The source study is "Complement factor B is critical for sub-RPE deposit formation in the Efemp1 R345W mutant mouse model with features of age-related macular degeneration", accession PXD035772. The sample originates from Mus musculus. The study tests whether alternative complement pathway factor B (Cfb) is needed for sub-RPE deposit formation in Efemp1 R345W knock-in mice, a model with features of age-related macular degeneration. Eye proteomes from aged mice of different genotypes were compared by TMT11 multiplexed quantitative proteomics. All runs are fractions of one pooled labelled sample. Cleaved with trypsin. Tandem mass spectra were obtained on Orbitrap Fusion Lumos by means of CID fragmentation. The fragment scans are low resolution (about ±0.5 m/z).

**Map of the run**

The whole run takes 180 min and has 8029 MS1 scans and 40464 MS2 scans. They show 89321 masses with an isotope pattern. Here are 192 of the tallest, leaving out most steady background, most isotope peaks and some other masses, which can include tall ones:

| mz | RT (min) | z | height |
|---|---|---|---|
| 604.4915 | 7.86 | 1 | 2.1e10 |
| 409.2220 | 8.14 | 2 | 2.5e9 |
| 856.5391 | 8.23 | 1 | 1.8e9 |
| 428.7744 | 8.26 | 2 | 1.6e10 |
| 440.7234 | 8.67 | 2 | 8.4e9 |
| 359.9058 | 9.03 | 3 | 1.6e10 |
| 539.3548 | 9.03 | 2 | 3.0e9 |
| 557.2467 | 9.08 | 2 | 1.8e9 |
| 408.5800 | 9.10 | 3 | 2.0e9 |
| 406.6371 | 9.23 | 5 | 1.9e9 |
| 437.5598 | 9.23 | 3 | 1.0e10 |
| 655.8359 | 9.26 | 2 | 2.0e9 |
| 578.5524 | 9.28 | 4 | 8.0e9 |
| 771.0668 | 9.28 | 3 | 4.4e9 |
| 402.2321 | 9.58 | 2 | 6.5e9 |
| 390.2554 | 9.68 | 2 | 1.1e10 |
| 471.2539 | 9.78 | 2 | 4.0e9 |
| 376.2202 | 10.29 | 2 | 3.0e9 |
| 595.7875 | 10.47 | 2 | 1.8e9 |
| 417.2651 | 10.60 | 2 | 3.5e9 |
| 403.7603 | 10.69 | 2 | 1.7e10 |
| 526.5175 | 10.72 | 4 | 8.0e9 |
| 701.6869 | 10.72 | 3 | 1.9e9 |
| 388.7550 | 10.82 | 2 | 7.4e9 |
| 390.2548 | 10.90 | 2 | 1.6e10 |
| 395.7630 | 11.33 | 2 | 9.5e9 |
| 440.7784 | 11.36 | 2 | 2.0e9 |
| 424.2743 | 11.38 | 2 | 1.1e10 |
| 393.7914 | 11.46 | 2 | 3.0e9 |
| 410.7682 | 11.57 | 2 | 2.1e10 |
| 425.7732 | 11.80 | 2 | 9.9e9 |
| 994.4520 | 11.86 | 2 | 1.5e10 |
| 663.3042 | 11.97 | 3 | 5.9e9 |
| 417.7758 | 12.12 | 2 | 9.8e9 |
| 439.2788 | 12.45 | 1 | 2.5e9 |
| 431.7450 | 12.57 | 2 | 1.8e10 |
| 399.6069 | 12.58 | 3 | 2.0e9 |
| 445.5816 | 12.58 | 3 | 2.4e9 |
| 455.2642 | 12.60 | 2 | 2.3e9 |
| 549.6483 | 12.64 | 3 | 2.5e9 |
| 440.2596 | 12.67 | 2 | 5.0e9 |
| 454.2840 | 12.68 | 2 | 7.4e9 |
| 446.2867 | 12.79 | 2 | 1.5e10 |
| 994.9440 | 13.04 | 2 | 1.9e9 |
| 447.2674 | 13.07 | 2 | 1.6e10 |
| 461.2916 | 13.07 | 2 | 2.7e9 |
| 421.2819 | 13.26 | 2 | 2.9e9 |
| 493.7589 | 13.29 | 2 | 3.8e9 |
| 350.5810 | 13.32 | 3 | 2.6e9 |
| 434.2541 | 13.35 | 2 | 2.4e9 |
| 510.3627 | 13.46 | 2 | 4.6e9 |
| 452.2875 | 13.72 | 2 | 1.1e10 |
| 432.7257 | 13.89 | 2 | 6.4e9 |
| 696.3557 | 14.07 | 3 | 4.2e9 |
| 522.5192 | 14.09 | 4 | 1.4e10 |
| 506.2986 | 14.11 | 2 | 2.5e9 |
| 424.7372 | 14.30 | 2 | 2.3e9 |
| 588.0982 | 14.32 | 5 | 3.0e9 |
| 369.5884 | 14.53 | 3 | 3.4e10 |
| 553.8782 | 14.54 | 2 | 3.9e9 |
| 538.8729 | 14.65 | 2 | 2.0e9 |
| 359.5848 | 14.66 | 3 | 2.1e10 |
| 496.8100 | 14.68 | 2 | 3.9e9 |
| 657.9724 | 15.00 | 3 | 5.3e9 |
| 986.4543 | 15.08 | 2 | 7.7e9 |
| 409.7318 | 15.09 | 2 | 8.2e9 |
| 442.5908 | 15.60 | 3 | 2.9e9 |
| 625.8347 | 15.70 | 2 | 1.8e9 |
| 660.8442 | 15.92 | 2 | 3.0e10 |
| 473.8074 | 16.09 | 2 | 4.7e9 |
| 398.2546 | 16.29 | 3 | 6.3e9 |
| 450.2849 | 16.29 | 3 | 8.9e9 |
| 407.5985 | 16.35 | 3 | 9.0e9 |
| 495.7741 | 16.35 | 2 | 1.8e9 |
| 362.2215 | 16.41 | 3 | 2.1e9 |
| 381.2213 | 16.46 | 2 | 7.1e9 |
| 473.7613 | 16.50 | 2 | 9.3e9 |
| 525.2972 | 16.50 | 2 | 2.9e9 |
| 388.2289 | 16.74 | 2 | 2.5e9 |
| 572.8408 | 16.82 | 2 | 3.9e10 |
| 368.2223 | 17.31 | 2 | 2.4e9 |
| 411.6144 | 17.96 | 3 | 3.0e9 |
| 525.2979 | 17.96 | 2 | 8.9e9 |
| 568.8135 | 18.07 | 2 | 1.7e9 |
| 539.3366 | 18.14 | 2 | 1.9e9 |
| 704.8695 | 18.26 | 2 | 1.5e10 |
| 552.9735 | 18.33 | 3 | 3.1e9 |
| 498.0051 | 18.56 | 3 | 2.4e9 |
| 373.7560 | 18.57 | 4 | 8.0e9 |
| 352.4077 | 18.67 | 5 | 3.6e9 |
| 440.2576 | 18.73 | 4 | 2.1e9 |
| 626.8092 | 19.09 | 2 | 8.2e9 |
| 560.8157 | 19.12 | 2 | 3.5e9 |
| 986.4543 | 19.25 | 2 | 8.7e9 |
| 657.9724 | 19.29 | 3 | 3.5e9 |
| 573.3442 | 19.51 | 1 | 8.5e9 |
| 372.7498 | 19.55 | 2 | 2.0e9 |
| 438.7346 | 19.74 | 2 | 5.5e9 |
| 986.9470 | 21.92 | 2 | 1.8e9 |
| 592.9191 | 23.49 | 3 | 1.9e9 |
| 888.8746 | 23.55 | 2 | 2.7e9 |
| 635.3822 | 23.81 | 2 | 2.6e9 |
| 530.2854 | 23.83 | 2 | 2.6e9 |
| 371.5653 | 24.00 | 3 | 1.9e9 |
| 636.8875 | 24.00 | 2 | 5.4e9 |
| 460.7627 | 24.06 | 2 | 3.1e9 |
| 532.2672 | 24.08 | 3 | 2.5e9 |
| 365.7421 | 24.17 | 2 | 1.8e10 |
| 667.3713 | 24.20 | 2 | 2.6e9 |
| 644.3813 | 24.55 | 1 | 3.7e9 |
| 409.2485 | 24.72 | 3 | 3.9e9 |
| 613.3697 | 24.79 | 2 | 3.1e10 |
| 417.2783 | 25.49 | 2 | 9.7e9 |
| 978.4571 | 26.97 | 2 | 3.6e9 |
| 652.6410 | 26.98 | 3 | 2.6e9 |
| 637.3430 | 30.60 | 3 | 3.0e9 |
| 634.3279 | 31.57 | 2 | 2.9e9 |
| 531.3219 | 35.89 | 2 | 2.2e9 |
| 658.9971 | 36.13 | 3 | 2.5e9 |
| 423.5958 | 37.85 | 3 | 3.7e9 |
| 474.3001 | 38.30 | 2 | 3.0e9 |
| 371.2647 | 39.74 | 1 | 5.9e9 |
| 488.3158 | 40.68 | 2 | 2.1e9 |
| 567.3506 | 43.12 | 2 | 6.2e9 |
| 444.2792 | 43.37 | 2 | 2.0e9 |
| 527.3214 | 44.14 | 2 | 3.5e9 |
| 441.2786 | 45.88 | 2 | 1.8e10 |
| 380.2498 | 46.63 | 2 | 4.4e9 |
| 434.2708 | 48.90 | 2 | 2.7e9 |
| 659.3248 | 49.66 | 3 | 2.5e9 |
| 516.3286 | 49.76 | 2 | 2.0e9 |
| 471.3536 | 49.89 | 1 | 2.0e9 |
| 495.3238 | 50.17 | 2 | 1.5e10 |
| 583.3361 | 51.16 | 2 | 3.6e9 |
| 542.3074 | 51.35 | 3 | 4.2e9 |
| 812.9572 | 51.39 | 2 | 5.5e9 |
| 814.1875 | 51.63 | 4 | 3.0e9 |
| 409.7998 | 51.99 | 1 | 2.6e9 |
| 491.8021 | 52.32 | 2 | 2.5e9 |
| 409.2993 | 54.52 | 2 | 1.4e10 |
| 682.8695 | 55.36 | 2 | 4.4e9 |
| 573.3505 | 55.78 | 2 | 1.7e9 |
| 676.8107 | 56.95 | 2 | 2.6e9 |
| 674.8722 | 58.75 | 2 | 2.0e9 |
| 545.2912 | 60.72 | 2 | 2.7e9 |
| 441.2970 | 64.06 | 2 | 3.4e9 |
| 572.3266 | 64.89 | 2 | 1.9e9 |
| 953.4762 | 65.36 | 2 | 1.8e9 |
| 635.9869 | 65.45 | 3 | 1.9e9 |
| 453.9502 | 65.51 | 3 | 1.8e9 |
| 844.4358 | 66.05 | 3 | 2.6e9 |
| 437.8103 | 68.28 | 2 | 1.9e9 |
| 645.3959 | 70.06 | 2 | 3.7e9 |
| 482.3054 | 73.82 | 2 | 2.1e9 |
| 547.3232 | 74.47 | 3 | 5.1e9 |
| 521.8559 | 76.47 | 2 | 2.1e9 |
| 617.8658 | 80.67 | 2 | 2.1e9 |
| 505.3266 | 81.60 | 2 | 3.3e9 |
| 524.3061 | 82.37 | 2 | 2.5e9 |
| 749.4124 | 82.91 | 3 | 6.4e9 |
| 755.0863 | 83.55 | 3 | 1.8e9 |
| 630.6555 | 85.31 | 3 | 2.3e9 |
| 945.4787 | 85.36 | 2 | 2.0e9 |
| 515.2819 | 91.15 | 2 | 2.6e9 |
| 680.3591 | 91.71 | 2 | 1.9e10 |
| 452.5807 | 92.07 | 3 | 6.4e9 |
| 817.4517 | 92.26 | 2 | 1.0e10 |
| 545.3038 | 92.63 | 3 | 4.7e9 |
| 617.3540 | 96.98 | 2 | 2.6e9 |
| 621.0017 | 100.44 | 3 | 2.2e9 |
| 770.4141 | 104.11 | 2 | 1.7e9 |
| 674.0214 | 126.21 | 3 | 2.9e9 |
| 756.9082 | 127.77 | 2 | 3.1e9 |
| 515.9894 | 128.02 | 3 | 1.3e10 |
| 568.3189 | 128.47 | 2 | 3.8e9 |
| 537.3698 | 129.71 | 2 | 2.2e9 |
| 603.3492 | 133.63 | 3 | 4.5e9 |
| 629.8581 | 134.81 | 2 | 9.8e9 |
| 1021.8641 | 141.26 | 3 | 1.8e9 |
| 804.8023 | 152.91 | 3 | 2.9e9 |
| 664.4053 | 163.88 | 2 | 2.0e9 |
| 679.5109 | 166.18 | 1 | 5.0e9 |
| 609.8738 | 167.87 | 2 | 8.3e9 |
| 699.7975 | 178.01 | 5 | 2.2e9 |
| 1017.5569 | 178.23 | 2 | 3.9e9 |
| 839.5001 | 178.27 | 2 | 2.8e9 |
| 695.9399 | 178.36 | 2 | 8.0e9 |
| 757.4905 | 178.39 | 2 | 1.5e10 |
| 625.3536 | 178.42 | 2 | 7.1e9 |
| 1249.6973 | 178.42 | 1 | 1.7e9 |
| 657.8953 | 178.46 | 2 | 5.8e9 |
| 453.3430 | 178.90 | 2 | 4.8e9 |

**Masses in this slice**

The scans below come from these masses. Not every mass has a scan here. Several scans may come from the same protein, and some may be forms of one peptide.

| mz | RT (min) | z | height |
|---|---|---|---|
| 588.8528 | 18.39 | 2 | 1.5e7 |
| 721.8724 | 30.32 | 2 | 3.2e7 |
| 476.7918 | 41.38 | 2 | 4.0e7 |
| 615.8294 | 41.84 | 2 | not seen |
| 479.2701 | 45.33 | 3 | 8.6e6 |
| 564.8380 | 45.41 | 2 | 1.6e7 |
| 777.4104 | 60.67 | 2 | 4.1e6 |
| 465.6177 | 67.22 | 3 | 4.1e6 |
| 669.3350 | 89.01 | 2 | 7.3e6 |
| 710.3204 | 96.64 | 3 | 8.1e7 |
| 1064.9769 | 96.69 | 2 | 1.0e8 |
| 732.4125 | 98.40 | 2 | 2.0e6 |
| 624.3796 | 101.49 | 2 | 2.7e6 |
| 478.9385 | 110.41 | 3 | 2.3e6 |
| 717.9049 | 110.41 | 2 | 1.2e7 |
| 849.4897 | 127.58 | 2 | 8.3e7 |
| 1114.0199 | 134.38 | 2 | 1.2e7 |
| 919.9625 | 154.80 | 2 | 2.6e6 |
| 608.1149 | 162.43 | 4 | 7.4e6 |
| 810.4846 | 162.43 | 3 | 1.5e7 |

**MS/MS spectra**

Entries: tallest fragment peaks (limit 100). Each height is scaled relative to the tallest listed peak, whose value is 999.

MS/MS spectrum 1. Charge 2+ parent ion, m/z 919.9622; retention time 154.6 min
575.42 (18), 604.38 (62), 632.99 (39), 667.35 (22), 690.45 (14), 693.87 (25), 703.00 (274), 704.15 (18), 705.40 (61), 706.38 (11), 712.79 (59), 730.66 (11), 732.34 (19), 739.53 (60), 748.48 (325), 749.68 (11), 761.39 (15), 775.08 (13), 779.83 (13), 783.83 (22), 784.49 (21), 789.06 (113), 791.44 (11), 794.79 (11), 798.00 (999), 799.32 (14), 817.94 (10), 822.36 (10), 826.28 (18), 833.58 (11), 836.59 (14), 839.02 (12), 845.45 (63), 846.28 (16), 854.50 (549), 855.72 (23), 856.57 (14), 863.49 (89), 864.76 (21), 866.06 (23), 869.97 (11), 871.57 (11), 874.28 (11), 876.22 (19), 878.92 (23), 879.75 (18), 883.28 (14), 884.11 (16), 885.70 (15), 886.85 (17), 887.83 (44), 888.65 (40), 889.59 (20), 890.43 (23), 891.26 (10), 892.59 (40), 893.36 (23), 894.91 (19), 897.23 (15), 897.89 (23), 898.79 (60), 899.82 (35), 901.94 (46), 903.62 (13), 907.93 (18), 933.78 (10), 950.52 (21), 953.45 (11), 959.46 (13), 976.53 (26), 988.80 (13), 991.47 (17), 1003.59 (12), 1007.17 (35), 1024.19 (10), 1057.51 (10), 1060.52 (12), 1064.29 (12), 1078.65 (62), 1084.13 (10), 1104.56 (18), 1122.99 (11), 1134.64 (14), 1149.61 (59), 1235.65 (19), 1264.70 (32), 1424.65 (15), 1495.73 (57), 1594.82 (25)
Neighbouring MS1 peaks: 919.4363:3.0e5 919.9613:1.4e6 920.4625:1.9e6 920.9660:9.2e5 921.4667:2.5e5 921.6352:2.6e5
First choice: (tmt)-NM(ox)ITGTSQADC(cam)AVLI - strong, 85%; or another sequence or form - very weak, 15%
Source protein: Elongation factor 1-alpha 1 (Eef1a1, P10126) (or a close relative)
Interpreted peaks: y9 = 976.53; b3 = 604.38; b4 = 705.40; b6 = 863.49; b7 = 950.52; b8 = 1078.65; b9 = 1149.61; b10 = 1264.70; b13 = 1594.82; b6-18 = 845.45; b4 M+1 = 706.38; b6-18 M+1 = 846.28

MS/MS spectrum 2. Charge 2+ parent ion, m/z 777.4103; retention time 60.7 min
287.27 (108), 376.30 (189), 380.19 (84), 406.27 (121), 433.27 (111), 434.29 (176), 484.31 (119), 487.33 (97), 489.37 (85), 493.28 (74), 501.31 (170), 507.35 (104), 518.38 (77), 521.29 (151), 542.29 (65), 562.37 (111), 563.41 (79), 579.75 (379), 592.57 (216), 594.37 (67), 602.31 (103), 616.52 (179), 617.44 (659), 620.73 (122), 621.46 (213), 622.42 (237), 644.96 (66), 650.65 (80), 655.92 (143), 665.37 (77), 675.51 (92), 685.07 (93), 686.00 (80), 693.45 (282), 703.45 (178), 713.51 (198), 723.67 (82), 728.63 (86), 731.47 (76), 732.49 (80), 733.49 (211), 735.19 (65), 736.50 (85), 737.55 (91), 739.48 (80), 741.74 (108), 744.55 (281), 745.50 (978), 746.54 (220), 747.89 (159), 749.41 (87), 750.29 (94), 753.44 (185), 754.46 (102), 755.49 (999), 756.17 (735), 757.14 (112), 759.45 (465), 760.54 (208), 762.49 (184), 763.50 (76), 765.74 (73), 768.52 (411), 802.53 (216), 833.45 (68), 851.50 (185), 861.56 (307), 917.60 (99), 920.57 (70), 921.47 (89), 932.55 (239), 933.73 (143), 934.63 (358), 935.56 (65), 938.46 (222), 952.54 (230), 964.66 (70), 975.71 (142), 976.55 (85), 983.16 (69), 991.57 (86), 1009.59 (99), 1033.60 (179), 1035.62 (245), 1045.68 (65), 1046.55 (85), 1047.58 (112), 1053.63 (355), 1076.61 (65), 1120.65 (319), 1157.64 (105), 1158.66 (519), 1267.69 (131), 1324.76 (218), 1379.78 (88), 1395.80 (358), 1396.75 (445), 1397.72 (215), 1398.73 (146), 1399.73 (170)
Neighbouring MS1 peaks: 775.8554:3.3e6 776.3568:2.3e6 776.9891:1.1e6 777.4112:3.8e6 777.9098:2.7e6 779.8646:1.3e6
First choice: (tmt)-GFSTASATTPTAGR - very strong, 99%
Source protein: Keratin, type II cytoskeletal 75 (Krt75, Q8BGZ7) (or a close relative)
Interpreted peaks: y5 = 501.31; y6 = 602.31; y7 = 703.45; y9 = 861.56; y10 = 932.55; y11 = 1033.60; y12 = 1120.65; y13 = 1267.69; b1 = 287.27; b2 = 434.29; b3 = 521.29; b4 = 622.42; b5 = 693.45; b7 = 851.50; b8 = 952.54; b9 = 1053.63; b13 = 1379.78; y5-17 = 484.31; b5-18 = 675.51; b6-18 = 762.49; b7-18 = 833.45; b8-18 = 934.63; b9-18 = 1035.62; a2 = 406.27; a3 = 493.28; a4 = 594.37; a5 = 665.37; precursor-18^2 = 768.52; y10 M+1 = 933.73

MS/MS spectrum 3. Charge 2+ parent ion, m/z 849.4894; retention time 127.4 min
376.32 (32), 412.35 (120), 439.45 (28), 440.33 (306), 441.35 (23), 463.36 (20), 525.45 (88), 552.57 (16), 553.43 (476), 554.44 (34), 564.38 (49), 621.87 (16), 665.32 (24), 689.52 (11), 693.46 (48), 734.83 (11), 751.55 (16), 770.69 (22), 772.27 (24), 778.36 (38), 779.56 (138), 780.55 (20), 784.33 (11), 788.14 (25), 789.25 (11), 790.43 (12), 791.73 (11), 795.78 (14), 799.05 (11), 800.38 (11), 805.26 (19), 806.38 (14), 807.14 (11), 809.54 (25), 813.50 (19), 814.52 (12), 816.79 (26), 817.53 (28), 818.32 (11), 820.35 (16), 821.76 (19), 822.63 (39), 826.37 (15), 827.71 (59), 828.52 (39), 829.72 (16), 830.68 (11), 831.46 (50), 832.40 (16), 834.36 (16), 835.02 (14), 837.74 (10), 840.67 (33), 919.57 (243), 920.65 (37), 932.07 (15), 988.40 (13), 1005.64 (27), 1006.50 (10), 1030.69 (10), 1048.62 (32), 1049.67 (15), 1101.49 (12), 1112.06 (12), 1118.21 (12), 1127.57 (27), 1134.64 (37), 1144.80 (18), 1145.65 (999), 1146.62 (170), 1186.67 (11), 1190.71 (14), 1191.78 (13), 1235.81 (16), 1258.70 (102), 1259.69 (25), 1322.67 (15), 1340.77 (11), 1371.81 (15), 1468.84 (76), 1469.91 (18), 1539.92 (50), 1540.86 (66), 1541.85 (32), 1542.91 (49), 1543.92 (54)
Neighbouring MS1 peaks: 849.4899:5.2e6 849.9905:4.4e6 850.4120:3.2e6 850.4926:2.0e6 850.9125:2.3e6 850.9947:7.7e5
First choice: (tmt)-PLLPEPEETSK(tmt) - very strong, 99%
Source protein: Calpastatin (Cast, P51125)
Interpreted peaks: y1 = 376.32; y3 = 564.38; y4 = 693.46; y5 = 822.63; y6 = 919.57; y7 = 1048.62; y8 = 1145.65; y9 = 1258.70; b2 = 440.33; b3 = 553.43; b5 = 779.56; b7 = 1005.64; b8 = 1134.64; y8-18 = 1127.57; a2 = 412.35; a3 = 525.45; precursor-18^2 = 840.67; b2 M+1 = 441.35; b3 M+1 = 554.44; b5 M+1 = 780.55; y6 M+1 = 920.65; b7 M+1 = 1006.50; y7 M+1 = 1049.67; y8 M+1 = 1146.62; y9 M+1 = 1259.69

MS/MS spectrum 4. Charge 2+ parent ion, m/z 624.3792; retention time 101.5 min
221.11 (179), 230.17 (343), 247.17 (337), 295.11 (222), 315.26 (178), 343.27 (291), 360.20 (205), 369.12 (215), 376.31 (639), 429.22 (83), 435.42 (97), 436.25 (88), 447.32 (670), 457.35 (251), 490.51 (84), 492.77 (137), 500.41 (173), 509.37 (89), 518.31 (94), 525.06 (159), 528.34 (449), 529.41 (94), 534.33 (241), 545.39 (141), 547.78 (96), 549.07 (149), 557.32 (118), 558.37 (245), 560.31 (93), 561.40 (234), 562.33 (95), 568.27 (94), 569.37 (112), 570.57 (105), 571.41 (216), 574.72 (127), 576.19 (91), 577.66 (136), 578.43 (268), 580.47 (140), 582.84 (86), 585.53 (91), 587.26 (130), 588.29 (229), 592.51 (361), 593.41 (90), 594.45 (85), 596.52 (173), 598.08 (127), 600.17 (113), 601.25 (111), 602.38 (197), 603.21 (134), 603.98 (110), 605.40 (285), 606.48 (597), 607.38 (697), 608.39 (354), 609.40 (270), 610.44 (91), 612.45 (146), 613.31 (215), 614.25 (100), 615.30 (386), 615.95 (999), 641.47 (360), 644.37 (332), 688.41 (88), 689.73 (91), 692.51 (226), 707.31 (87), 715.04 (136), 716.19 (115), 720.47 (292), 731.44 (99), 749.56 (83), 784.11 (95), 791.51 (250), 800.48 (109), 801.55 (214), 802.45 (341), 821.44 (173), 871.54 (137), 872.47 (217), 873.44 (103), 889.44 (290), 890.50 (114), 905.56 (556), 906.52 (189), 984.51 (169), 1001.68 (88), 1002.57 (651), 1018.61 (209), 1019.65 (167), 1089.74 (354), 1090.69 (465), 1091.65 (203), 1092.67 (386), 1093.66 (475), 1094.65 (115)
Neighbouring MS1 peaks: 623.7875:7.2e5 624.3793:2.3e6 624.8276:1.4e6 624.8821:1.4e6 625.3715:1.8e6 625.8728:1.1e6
First choice: (tmt)-LNAIC(cam)AK(tmt) - very strong, 99%
Source protein: Zinc finger protein castor homolog 1 (Casz1, Q9CWL2)
Interpreted peaks: y1 = 376.31; y2 = 447.32; y3 = 607.38; y4 = 720.47; y5 = 791.51; y6 = 905.56; b1 = 343.27; b2 = 457.35; b3 = 528.34; b4 = 641.47; b5 = 801.55; b6 = 872.47; a1 = 315.26; a3 = 500.41; precursor-18^2 = 615.30; b3 M+1 = 529.41; y3 M+1 = 608.39; b6 M+1 = 873.44; y6 M+1 = 906.52

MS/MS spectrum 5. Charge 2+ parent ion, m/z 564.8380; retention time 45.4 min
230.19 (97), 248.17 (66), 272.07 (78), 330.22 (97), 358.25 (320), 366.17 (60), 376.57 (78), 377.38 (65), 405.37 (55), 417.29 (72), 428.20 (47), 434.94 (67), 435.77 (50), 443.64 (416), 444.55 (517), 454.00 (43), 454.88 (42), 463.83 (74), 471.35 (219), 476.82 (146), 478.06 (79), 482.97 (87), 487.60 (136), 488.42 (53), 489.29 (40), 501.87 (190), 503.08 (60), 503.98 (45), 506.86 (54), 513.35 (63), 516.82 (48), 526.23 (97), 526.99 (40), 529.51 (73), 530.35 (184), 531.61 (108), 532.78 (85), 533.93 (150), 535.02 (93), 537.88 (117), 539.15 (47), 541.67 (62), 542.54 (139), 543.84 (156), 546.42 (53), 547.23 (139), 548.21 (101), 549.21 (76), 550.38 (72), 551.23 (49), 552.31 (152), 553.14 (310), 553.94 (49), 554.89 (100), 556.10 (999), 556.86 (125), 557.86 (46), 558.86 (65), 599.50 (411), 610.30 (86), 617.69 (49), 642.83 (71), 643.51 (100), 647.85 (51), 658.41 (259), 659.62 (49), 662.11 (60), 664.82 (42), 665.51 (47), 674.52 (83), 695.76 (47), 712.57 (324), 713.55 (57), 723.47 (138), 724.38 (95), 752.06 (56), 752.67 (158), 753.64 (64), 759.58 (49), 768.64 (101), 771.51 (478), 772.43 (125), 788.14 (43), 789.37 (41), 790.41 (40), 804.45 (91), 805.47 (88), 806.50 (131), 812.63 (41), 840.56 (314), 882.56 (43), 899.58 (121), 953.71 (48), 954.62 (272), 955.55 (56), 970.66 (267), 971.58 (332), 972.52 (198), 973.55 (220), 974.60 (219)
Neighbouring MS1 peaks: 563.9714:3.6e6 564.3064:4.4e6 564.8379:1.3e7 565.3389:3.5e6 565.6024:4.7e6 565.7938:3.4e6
First choice: (tmt)-QLQLQNR - very strong, 98%
Source protein: Syncoilin (Sync, Q9EPM5)
Interpreted peaks: y3 = 417.29; y4 = 530.35; y5 = 658.41; y6 = 771.51; b1 = 358.25; b2 = 471.35; b3 = 599.50; b4 = 712.57; b5 = 840.56; b6 = 954.62; y4-17 = 513.35; precursor-18^2 = 556.10; b4 M+1 = 713.55; y6 M+1 = 772.43; b6 M+1 = 955.55

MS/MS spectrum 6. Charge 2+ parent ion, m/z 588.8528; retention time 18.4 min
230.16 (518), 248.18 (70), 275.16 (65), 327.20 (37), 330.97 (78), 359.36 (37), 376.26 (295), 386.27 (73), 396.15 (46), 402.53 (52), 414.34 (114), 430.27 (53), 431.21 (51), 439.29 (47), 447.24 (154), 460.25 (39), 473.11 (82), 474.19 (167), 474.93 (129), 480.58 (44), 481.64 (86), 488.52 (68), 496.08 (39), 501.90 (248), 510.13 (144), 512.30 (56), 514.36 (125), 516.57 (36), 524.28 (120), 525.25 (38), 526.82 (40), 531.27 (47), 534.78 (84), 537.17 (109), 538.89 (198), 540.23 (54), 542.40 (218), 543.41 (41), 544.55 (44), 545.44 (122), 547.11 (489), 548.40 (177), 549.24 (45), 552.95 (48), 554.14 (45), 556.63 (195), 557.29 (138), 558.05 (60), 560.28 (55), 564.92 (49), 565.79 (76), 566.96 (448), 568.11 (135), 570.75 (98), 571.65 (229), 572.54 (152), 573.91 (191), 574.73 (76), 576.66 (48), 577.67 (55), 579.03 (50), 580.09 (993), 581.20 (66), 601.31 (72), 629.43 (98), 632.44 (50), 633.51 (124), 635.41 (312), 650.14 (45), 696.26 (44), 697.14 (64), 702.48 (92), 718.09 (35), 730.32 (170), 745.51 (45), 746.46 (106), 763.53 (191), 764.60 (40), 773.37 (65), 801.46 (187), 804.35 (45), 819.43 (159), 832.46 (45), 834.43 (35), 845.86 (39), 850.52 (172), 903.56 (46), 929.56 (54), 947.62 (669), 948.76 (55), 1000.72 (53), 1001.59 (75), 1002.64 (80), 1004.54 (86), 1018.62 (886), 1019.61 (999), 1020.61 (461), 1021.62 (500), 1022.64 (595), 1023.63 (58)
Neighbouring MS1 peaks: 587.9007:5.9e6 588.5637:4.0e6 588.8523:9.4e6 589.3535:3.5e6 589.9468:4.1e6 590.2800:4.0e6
First choice: (tmt)-PSQSTAK(tmt) - very strong, 99%
Source protein: CAP-Gly domain-containing linker protein 1 (Clip1, Q922J3)
Interpreted peaks: y1 = 376.26; y2 = 447.24; y3 = 548.40; y4 = 635.41; y5 = 763.53; y6 = 850.52; b1 = 327.20; b2 = 414.34; b3 = 542.40; b4 = 629.43; b5 = 730.32; b6 = 801.46; y1-17 = 359.36; y2-17 = 430.27; y5-18 = 745.51; y5-17 = 746.46; y6-18 = 832.46; b3-18 = 524.28; a2 = 386.27; a3 = 514.36; precursor-18^2 = 580.09; b3 M+1 = 543.41; y3 M+1 = 549.24; y5 M+1 = 764.60

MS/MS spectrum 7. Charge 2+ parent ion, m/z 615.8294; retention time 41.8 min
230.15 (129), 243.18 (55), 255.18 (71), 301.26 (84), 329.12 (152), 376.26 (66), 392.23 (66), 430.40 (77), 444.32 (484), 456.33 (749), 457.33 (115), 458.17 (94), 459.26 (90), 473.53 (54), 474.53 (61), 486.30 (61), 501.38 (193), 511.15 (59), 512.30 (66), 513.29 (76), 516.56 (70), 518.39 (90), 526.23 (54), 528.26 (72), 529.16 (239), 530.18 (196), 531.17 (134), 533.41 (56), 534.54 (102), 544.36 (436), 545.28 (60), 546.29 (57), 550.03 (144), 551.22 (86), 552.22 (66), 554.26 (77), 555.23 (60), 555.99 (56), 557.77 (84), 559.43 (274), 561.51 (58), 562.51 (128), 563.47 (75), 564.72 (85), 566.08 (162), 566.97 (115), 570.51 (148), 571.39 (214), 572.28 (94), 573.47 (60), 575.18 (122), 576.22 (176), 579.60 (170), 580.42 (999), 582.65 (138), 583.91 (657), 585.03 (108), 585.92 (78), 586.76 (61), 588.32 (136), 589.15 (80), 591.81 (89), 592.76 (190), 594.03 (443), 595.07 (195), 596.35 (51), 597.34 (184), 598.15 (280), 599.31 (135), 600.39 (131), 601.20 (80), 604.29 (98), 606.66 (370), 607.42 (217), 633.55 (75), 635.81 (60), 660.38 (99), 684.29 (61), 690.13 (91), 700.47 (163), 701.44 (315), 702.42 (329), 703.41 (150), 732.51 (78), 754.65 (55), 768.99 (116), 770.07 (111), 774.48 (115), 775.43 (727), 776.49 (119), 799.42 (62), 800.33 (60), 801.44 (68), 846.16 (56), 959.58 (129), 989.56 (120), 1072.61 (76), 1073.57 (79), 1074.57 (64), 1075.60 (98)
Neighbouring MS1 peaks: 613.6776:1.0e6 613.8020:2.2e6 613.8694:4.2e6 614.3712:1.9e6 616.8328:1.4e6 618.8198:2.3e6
First choice: (tmt)-AETEDIAPR - very strong, 99%
Source protein: Unconventional myosin-Va (Myo5a, Q99104)
Interpreted peaks: y4 = 456.33; y5 = 571.39; y6 = 700.47; y7 = 801.44; b1 = 301.26; b2 = 430.40; b4 = 660.38; b5 = 775.43; b7 = 959.58; y2-17 = 255.18; y5-17 = 554.26; b3-18 = 513.29; precursor-18^2 = 606.66; y4 M+1 = 457.33; y5 M+1 = 572.28; b5 M+1 = 776.49

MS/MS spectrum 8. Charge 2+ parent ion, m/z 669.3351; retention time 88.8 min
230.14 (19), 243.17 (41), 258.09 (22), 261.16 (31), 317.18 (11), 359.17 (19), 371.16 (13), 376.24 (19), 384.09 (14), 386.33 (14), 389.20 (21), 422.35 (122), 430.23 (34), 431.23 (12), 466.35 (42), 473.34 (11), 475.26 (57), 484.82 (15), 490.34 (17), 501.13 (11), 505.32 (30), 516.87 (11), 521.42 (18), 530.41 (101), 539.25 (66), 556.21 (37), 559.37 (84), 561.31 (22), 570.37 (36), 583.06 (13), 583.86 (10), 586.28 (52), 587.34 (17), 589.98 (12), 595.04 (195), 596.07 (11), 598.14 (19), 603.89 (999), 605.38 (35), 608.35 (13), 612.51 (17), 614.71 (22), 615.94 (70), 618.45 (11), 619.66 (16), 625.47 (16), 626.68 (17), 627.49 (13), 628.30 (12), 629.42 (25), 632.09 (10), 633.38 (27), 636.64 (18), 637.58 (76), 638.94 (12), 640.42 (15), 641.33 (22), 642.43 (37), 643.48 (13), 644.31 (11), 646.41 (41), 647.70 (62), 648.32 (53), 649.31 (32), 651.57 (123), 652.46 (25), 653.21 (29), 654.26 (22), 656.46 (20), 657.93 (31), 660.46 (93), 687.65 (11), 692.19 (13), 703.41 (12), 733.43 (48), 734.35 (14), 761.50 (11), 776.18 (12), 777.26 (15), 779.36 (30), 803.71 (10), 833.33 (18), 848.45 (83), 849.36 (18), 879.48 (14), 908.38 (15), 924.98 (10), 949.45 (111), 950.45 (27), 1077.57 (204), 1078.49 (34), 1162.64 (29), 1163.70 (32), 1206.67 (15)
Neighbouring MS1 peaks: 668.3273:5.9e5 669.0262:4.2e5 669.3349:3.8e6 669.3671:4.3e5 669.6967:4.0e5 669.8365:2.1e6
First choice: (tmt)-SIESSDTQEL - very strong, 99%
Source protein: Protein phosphatase 1 regulatory subunit (Ppp1r12b, A6H644)
Interpreted peaks: y2 = 261.16; y3 = 389.20; y5 = 605.38; y7 = 779.36; b2 = 430.23; b3 = 559.37; b4 = 646.41; b5 = 733.43; b6 = 848.45; b7 = 949.45; b8 = 1077.57; y2-18 = 243.17; precursor-18^2 = 660.46; b2 M+1 = 431.23; b5 M+1 = 734.35; b6 M+1 = 849.36; b7 M+1 = 950.45; b8 M+1 = 1078.49

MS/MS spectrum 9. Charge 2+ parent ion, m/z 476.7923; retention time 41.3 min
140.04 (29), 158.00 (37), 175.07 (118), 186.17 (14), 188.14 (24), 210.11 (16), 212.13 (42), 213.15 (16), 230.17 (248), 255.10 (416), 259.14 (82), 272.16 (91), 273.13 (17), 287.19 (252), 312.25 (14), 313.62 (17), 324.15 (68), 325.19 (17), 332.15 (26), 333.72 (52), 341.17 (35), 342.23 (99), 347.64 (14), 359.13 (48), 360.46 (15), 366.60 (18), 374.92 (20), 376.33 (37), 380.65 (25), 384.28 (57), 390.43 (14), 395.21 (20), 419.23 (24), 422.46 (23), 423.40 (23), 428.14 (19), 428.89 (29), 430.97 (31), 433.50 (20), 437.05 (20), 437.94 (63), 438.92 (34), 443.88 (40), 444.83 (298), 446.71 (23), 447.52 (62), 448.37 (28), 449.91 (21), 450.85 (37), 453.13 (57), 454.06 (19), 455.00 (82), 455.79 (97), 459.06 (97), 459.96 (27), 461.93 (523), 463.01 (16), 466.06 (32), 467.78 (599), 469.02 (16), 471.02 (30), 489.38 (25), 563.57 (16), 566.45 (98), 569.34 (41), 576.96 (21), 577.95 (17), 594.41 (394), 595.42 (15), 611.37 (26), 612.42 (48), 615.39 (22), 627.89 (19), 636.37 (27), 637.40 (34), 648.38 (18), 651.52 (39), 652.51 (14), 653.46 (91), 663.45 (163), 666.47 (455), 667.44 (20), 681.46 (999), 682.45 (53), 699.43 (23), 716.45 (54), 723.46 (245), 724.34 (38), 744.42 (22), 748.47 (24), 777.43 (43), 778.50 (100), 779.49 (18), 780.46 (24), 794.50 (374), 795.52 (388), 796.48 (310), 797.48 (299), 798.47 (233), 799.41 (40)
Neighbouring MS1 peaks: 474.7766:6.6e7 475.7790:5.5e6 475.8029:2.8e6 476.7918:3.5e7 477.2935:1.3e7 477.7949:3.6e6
First choice: (tmt)-GPPLSPR - strong, 90%
Source protein: Queuosine 5'-phosphate N-glycosylase/hydrolase (QNG1, G3X8U3)
Interpreted peaks: y1 = 175.07; y2 = 272.16; y3 = 359.13; y5 = 569.34; y6 = 666.47; b1 = 287.19; b2 = 384.28; b4 = 594.41; b5 = 681.46; b6 = 778.50; y3-18 = 341.17; y3-17 = 342.23; b5-18 = 663.45; a1 = 259.14; a4 = 566.45; a5 = 653.46; precursor-18^2 = 467.78; b4 M+1 = 595.42; y6 M+1 = 667.44; b5 M+1 = 682.45; b6 M+1 = 779.49

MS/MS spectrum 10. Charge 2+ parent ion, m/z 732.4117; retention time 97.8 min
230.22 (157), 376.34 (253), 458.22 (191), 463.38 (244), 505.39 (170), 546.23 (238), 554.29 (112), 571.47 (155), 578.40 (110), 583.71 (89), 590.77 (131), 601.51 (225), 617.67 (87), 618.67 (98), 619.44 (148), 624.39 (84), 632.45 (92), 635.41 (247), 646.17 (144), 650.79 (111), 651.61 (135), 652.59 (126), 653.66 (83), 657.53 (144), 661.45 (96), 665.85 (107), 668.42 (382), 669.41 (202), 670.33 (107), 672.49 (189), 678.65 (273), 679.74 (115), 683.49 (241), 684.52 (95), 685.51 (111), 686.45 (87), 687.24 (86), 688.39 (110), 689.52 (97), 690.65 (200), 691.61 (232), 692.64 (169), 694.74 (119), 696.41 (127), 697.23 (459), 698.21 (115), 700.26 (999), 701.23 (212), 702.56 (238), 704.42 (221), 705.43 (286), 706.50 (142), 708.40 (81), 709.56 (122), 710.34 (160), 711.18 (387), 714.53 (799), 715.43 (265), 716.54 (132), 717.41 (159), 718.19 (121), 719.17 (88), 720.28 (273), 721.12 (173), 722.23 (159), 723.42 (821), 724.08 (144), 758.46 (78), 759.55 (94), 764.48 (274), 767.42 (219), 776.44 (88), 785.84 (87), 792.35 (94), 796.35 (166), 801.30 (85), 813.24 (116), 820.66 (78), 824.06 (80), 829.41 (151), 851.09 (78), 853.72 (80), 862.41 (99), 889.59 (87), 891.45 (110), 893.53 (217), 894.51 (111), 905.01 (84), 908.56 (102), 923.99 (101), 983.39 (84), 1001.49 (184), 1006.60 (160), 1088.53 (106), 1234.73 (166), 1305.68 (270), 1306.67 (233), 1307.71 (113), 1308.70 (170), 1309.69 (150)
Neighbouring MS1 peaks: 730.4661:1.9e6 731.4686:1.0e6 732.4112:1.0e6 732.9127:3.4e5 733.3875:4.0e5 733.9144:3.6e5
First choice: (tmt)-PMLEETASK(tmt) - very strong, 99%
Source protein: Epidermal growth factor receptor substrate 15 (Eps15, P42567)
Interpreted peaks: y1 = 376.34; y2 = 463.38; y4 = 635.41; y5 = 764.48; y6 = 893.53; y7 = 1006.60; b2 = 458.22; b3 = 571.47; b4 = 700.26; b5 = 829.41; b7 = 1001.49; b8 = 1088.53; precursor-18^2 = 723.42; b4 M+1 = 701.23; y6 M+1 = 894.51

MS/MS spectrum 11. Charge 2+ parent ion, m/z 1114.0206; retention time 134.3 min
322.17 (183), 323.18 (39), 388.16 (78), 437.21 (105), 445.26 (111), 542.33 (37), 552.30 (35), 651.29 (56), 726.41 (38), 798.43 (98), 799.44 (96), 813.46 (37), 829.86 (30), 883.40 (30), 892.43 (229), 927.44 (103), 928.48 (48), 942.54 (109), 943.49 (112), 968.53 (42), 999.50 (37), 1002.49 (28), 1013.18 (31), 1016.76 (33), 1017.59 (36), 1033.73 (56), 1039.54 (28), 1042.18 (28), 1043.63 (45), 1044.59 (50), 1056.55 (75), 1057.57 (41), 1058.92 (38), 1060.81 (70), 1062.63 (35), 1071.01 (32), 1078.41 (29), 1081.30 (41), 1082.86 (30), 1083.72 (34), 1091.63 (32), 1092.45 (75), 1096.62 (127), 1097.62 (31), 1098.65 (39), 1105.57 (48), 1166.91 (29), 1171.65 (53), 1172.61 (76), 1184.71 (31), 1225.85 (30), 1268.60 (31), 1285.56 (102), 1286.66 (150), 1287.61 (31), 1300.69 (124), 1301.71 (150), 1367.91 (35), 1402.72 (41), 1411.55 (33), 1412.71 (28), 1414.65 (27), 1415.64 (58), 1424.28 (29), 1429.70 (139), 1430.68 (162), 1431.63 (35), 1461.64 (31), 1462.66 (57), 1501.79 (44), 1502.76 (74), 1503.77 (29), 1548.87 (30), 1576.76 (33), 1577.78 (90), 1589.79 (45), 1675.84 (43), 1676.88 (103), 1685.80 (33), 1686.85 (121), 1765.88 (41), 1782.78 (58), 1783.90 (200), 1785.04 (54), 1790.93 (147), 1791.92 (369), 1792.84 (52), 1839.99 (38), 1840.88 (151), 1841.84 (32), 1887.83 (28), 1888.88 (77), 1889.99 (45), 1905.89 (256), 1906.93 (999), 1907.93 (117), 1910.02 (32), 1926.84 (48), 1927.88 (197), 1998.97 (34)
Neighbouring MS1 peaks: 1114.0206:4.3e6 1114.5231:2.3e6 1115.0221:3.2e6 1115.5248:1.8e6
First choice: (tmt)-ASGPPSSETQEEFVDDFR - very strong, 99%
Source protein: CAP-Gly domain-containing linker protein 1 (Clip1, Q922J3)
Interpreted peaks: y2 = 322.17; y3 = 437.21; y4 = 552.30; y5 = 651.29; y6 = 798.43; y7 = 927.44; y8 = 1056.55; y10 = 1285.56; y11 = 1414.65; y12 = 1501.79; y14 = 1685.80; y15 = 1782.78; y17 = 1926.84; b2 = 388.16; b3 = 445.26; b4 = 542.33; b6 = 726.41; b7 = 813.46; b8 = 942.54; b9 = 1043.63; b10 = 1171.65; b11 = 1300.69; b12 = 1429.70; b13 = 1576.76; b14 = 1675.84; b15 = 1790.93; b16 = 1905.89; y8-17 = 1039.54; y10-17 = 1268.60; y15-17 = 1765.88; b16-18 = 1887.83; b16-17 = 1888.88; y7 M+1 = 928.48; y8 M+1 = 1057.57; b16-17 M+1 = 1889.99

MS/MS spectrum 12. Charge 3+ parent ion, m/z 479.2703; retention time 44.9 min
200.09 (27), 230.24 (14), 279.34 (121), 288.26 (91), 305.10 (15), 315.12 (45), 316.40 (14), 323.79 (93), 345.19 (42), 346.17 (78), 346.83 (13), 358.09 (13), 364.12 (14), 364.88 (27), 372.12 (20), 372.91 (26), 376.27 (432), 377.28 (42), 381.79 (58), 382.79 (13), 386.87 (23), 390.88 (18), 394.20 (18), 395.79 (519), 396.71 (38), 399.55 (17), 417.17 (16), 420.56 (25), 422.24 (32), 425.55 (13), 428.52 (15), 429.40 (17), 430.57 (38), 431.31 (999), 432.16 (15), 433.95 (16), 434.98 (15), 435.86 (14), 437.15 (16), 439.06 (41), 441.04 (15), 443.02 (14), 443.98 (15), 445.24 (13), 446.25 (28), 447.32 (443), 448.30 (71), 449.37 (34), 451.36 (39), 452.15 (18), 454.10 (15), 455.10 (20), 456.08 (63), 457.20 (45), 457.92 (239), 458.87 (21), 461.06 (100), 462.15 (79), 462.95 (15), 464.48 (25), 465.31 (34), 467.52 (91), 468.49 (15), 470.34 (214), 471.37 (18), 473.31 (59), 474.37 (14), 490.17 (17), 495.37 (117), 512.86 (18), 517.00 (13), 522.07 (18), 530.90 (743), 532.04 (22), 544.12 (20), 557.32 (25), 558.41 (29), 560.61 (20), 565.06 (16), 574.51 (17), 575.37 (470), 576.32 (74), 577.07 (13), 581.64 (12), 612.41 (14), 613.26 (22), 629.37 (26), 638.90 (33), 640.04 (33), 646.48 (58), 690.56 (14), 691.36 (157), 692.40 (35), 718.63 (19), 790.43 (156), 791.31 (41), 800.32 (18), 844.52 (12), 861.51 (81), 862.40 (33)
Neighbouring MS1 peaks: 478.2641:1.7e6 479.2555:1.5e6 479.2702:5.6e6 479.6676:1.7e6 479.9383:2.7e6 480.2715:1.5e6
First choice: (tmt)-GAADM(ox)VAQAK(tmt) - very strong, 99%
Source protein: Dihydropyrimidinase-related protein 4 (Dpysl4, O35098)
Interpreted peaks: y1 = 376.27; y2 = 447.32; y3 = 575.37; y3^2 = 288.26; y4 = 646.48; y4^2 = 323.79; b5 = 691.36; b5^2 = 346.17; b6 = 790.43; b6^2 = 395.79; b7 = 861.51; b7^2 = 431.31; b9^2 = 530.90; y3-17 = 558.41; y4-17 = 629.37; b8^2 or y7-18^2 = 495.37; y1 M+1 = 377.28; y2 M+1 = 448.30; y3 M+1 = 576.32; b5 M+1 = 692.40; b6 M+1 = 791.31; b7 M+1 = 862.40

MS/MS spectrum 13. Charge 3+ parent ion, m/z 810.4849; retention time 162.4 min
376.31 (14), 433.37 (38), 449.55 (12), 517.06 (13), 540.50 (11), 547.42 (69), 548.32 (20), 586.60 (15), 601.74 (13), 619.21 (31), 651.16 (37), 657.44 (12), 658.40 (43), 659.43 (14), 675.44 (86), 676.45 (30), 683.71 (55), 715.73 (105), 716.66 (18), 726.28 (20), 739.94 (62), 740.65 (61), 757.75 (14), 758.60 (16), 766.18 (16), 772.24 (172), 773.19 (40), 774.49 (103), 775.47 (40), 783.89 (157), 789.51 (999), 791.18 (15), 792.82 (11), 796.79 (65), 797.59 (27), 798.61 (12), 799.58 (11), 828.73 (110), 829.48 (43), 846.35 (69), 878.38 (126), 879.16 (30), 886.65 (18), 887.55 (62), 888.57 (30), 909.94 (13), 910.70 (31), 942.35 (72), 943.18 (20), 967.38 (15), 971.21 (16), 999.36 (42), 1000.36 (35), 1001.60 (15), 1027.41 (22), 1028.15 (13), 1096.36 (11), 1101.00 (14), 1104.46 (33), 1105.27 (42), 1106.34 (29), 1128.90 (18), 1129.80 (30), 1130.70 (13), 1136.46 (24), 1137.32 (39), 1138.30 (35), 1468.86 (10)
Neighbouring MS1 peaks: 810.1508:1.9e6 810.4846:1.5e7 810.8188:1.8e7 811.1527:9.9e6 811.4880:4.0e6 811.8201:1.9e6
First choice: (tmt)-M(ox)LNK(tmt)PIEEIIVQNGK(tmt) - strong, 95%
Source protein: Rab GDP dissociation inhibitor beta (Gdi2, Q61598)
Interpreted peaks: y2 = 433.37; y3 = 547.42; y4 = 675.44; y5 = 774.49; y6 = 887.55; y8 = 1129.80; y11 = 1468.86; b7^2 = 651.16; b8^2 = 715.73; b9^2 = 772.24; b10^2 = 828.73; b11^2 = 878.38; b12^2 = 942.35; b13^2 = 999.36; y4-17 = 658.40; y3 M+1 = 548.32; y4-17 M+1 = 659.43; y4 M+1 = 676.45; y5 M+1 = 775.47; y6 M+1 = 888.57; y8 M+1 = 1130.70

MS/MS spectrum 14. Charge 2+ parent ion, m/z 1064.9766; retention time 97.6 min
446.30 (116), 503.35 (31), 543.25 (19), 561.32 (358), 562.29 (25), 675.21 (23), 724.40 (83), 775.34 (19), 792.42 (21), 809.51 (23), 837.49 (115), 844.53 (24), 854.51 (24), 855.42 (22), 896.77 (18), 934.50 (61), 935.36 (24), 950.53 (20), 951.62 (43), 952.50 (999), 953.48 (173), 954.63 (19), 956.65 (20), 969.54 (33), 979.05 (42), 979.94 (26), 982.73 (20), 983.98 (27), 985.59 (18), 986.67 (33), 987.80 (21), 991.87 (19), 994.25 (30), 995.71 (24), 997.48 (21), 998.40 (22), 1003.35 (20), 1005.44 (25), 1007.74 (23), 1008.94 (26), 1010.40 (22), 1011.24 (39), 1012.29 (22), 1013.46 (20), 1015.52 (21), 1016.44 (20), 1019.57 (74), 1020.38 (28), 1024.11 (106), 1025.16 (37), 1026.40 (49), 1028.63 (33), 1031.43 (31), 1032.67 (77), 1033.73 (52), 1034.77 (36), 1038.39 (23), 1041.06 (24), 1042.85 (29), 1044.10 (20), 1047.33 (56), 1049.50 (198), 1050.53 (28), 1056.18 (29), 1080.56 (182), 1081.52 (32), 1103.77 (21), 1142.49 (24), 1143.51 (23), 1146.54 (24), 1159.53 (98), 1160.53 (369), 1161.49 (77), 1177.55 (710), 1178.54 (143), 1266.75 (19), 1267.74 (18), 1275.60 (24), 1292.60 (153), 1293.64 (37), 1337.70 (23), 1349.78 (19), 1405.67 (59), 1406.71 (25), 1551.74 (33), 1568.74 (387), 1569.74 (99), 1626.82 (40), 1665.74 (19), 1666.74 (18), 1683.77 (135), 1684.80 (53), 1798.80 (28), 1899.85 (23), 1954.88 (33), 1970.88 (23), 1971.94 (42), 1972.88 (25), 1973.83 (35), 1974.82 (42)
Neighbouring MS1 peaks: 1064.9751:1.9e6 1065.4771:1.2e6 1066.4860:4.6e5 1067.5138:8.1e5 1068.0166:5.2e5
First choice: (tmt)-TDDYLDQPC(cam)C(cam)ETINR - very strong, 99%
Source protein: Rab GDP dissociation inhibitor beta (Gdi2, Q61598)
Interpreted peaks: y4 = 503.35; y6 = 792.42; y8 = 1049.50; y9 = 1177.55; y10 = 1292.60; y11 = 1405.67; y12 = 1568.74; y13 = 1683.77; y14 = 1798.80; b2 = 446.30; b3 = 561.32; b4 = 724.40; b5 = 837.49; b7 = 1080.56; b9 = 1337.70; b11 = 1626.82; b14 = 1954.88; y8-18 = 1031.43; y10-17 = 1275.60; y12-17 = 1551.74; y13-18 = 1665.74; a5 = 809.51; b6 or y7 = 952.50; y9-18 or b8-18 = 1159.53; b8-17 or y9-17 = 1160.53; precursor-18^2 = 1056.18; b3 M+1 = 562.29; y8 M+1 = 1050.53; b7 M+1 = 1081.52; y9 M+1 = 1178.54; y10 M+1 = 1293.64; y11 M+1 = 1406.71; y12 M+1 = 1569.74; y13 M+1 = 1684.80

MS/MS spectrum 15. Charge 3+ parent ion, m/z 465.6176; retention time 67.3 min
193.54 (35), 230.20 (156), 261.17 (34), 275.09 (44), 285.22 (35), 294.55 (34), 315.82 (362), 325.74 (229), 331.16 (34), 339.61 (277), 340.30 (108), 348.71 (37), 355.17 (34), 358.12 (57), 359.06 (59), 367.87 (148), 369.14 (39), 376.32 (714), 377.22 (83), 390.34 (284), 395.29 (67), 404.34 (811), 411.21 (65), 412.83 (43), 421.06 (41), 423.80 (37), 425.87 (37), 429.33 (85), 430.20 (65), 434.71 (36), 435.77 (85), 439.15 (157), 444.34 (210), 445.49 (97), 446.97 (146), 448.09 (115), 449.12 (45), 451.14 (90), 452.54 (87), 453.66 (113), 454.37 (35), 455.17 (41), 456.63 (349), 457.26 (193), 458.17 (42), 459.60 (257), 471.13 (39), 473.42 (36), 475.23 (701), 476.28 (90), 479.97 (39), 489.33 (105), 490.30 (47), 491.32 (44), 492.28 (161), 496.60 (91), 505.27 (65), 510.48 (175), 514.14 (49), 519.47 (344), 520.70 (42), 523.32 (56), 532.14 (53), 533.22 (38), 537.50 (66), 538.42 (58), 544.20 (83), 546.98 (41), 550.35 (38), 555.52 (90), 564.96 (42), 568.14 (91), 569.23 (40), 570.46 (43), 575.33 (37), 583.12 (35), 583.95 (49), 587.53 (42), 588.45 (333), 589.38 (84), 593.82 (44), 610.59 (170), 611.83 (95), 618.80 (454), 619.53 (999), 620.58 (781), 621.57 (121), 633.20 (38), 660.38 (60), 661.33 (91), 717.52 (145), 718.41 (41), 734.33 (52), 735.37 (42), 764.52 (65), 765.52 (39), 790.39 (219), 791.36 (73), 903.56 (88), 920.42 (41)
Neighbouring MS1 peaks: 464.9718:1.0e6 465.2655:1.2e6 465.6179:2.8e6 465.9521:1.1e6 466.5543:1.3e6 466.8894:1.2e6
First choice: (tmt)-RYEEIVK(tmt) - very strong, 99%
Source protein: Elongation factor 1-alpha 1 (Eef1a1, P10126)
Interpreted peaks: y1 = 376.32; y2 = 475.23; y3 = 588.45; y4 = 717.52; b4^2 = 404.34; b5 = 920.42; b6^2 = 510.48; b3-17 = 661.33; y1 M+1 = 377.22; y2 M+1 = 476.28; y3 M+1 = 589.38; y4 M+1 = 718.41

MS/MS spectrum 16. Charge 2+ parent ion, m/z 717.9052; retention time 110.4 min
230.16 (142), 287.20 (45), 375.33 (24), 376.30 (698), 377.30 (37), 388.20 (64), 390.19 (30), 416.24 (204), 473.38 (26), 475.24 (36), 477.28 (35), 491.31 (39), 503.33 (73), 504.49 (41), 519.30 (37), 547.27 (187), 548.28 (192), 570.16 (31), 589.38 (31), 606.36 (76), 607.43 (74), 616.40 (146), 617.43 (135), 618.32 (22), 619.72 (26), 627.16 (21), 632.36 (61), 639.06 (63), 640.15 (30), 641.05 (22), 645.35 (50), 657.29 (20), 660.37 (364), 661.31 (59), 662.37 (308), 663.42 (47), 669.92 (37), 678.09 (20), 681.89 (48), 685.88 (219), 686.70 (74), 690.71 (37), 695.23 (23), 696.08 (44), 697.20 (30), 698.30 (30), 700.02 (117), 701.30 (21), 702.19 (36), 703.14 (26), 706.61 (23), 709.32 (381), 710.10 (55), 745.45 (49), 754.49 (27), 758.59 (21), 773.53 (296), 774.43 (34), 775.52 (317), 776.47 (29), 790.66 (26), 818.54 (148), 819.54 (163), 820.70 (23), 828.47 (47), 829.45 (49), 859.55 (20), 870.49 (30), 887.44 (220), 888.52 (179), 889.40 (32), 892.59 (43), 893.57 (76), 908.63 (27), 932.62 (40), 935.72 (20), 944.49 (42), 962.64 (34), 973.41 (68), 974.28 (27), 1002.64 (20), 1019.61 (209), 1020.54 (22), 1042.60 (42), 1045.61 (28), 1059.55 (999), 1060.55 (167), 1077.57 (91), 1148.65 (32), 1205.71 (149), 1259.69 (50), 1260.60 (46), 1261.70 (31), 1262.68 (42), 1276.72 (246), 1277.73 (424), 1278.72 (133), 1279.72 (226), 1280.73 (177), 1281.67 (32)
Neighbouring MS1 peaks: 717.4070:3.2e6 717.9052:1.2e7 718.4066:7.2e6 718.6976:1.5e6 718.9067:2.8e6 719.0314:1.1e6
First choice: (tmt)-GEMLLNGDK(tmt) - very strong, 99%
Source protein: Queuosine 5'-phosphate N-glycosylase/hydrolase (QNG1, G3X8U3)
Interpreted peaks: y1 = 376.30; y2 = 491.31; y3 = 548.28; y4 = 662.37; y5 = 775.52; y6 = 888.52; y7 = 1019.61; y8 = 1148.65; b1 = 287.20; b2 = 416.24; b3 = 547.27; b4 = 660.37; b5 = 773.53; b6 = 887.44; b7 = 944.49; b8 = 1059.55; y2-18 = 473.38; y4-17 = 645.35; y7-17 = 1002.64; b8-17 = 1042.60; a3 = 519.30; a4 = 632.36; a5 = 745.45; precursor-18^2 = 709.32; y1 M+1 = 377.30; b4 M+1 = 661.31; y4 M+1 = 663.42; b5 M+1 = 774.43; y5 M+1 = 776.47; y6 M+1 = 889.40; y7 M+1 = 1020.54; b8 M+1 = 1060.55

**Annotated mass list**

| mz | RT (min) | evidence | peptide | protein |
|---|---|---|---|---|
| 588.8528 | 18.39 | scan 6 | (tmt)-PSQSTAK(tmt) | Clip1 |
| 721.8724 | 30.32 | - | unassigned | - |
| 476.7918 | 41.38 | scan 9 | (tmt)-GPPLSPR | QNG1 |
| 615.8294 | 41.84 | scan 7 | (tmt)-AETEDIAPR | Myo5a |
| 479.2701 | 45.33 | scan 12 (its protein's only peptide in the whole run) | (tmt)-GAADM(ox)VAQAK(tmt) | Dpysl4 (rests on one peptide) |
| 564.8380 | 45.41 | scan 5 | (tmt)-QLQLQNR | Sync |
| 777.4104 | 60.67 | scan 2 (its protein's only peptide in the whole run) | (tmt)-GFSTASATTPTAGR | Krt75 (or a close relative) (rests on one peptide) |
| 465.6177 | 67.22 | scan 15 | (tmt)-RYEEIVK(tmt) | Eef1a1 |
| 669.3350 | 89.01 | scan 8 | (tmt)-SIESSDTQEL | Ppp1r12b |
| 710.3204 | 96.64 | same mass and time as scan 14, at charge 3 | (tmt)-TDDYLDQPC(cam)C(cam)ETINR | Gdi2 |
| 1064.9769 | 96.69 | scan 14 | (tmt)-TDDYLDQPC(cam)C(cam)ETINR | Gdi2 |
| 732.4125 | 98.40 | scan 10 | (tmt)-PMLEETASK(tmt) | Eps15 |
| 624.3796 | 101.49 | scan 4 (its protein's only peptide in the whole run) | (tmt)-LNAIC(cam)AK(tmt) | Casz1 (rests on one peptide) |
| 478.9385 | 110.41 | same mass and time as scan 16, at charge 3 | (tmt)-GEMLLNGDK(tmt) | QNG1 |
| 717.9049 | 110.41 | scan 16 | (tmt)-GEMLLNGDK(tmt) | QNG1 |
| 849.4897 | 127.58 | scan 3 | (tmt)-PLLPEPEETSK(tmt) | Cast |
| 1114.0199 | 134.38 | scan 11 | (tmt)-ASGPPSSETQEEFVDDFR | Clip1 |
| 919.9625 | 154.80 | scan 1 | (tmt)-NM(ox)ITGTSQADC(cam)AVLI | Eef1a1 (or a close relative) |
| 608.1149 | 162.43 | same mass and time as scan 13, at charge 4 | (tmt)-M(ox)LNK(tmt)PIEEIIVQNGK(tmt) | Gdi2 |
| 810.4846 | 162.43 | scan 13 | (tmt)-M(ox)LNK(tmt)PIEEIIVQNGK(tmt) | Gdi2 |

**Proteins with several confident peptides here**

- Scans 1 and 15: 2 peptides of Elongation factor 1-alpha 1 (Eef1a1, P10126). These scans cover residues 101-115 and 166-172 of its 462 residues. 1 of the peptides could also come from a close relative.
- Scans 6 and 11: 2 peptides of CAP-Gly domain-containing linker protein 1 (Clip1, Q922J3). These scans cover residues 42-59 and 170-176 of its 1391 residues.
- Scans 9 and 16: 2 peptides of Queuosine 5'-phosphate N-glycosylase/hydrolase (QNG1, G3X8U3). These scans cover residues 2-8 and 263-271 of its 338 residues.
- Scans 13 and 14: 2 peptides of Rab GDP dissociation inhibitor beta (Gdi2, Q61598). These scans cover residues 194-208 and 250-264 of its 445 residues.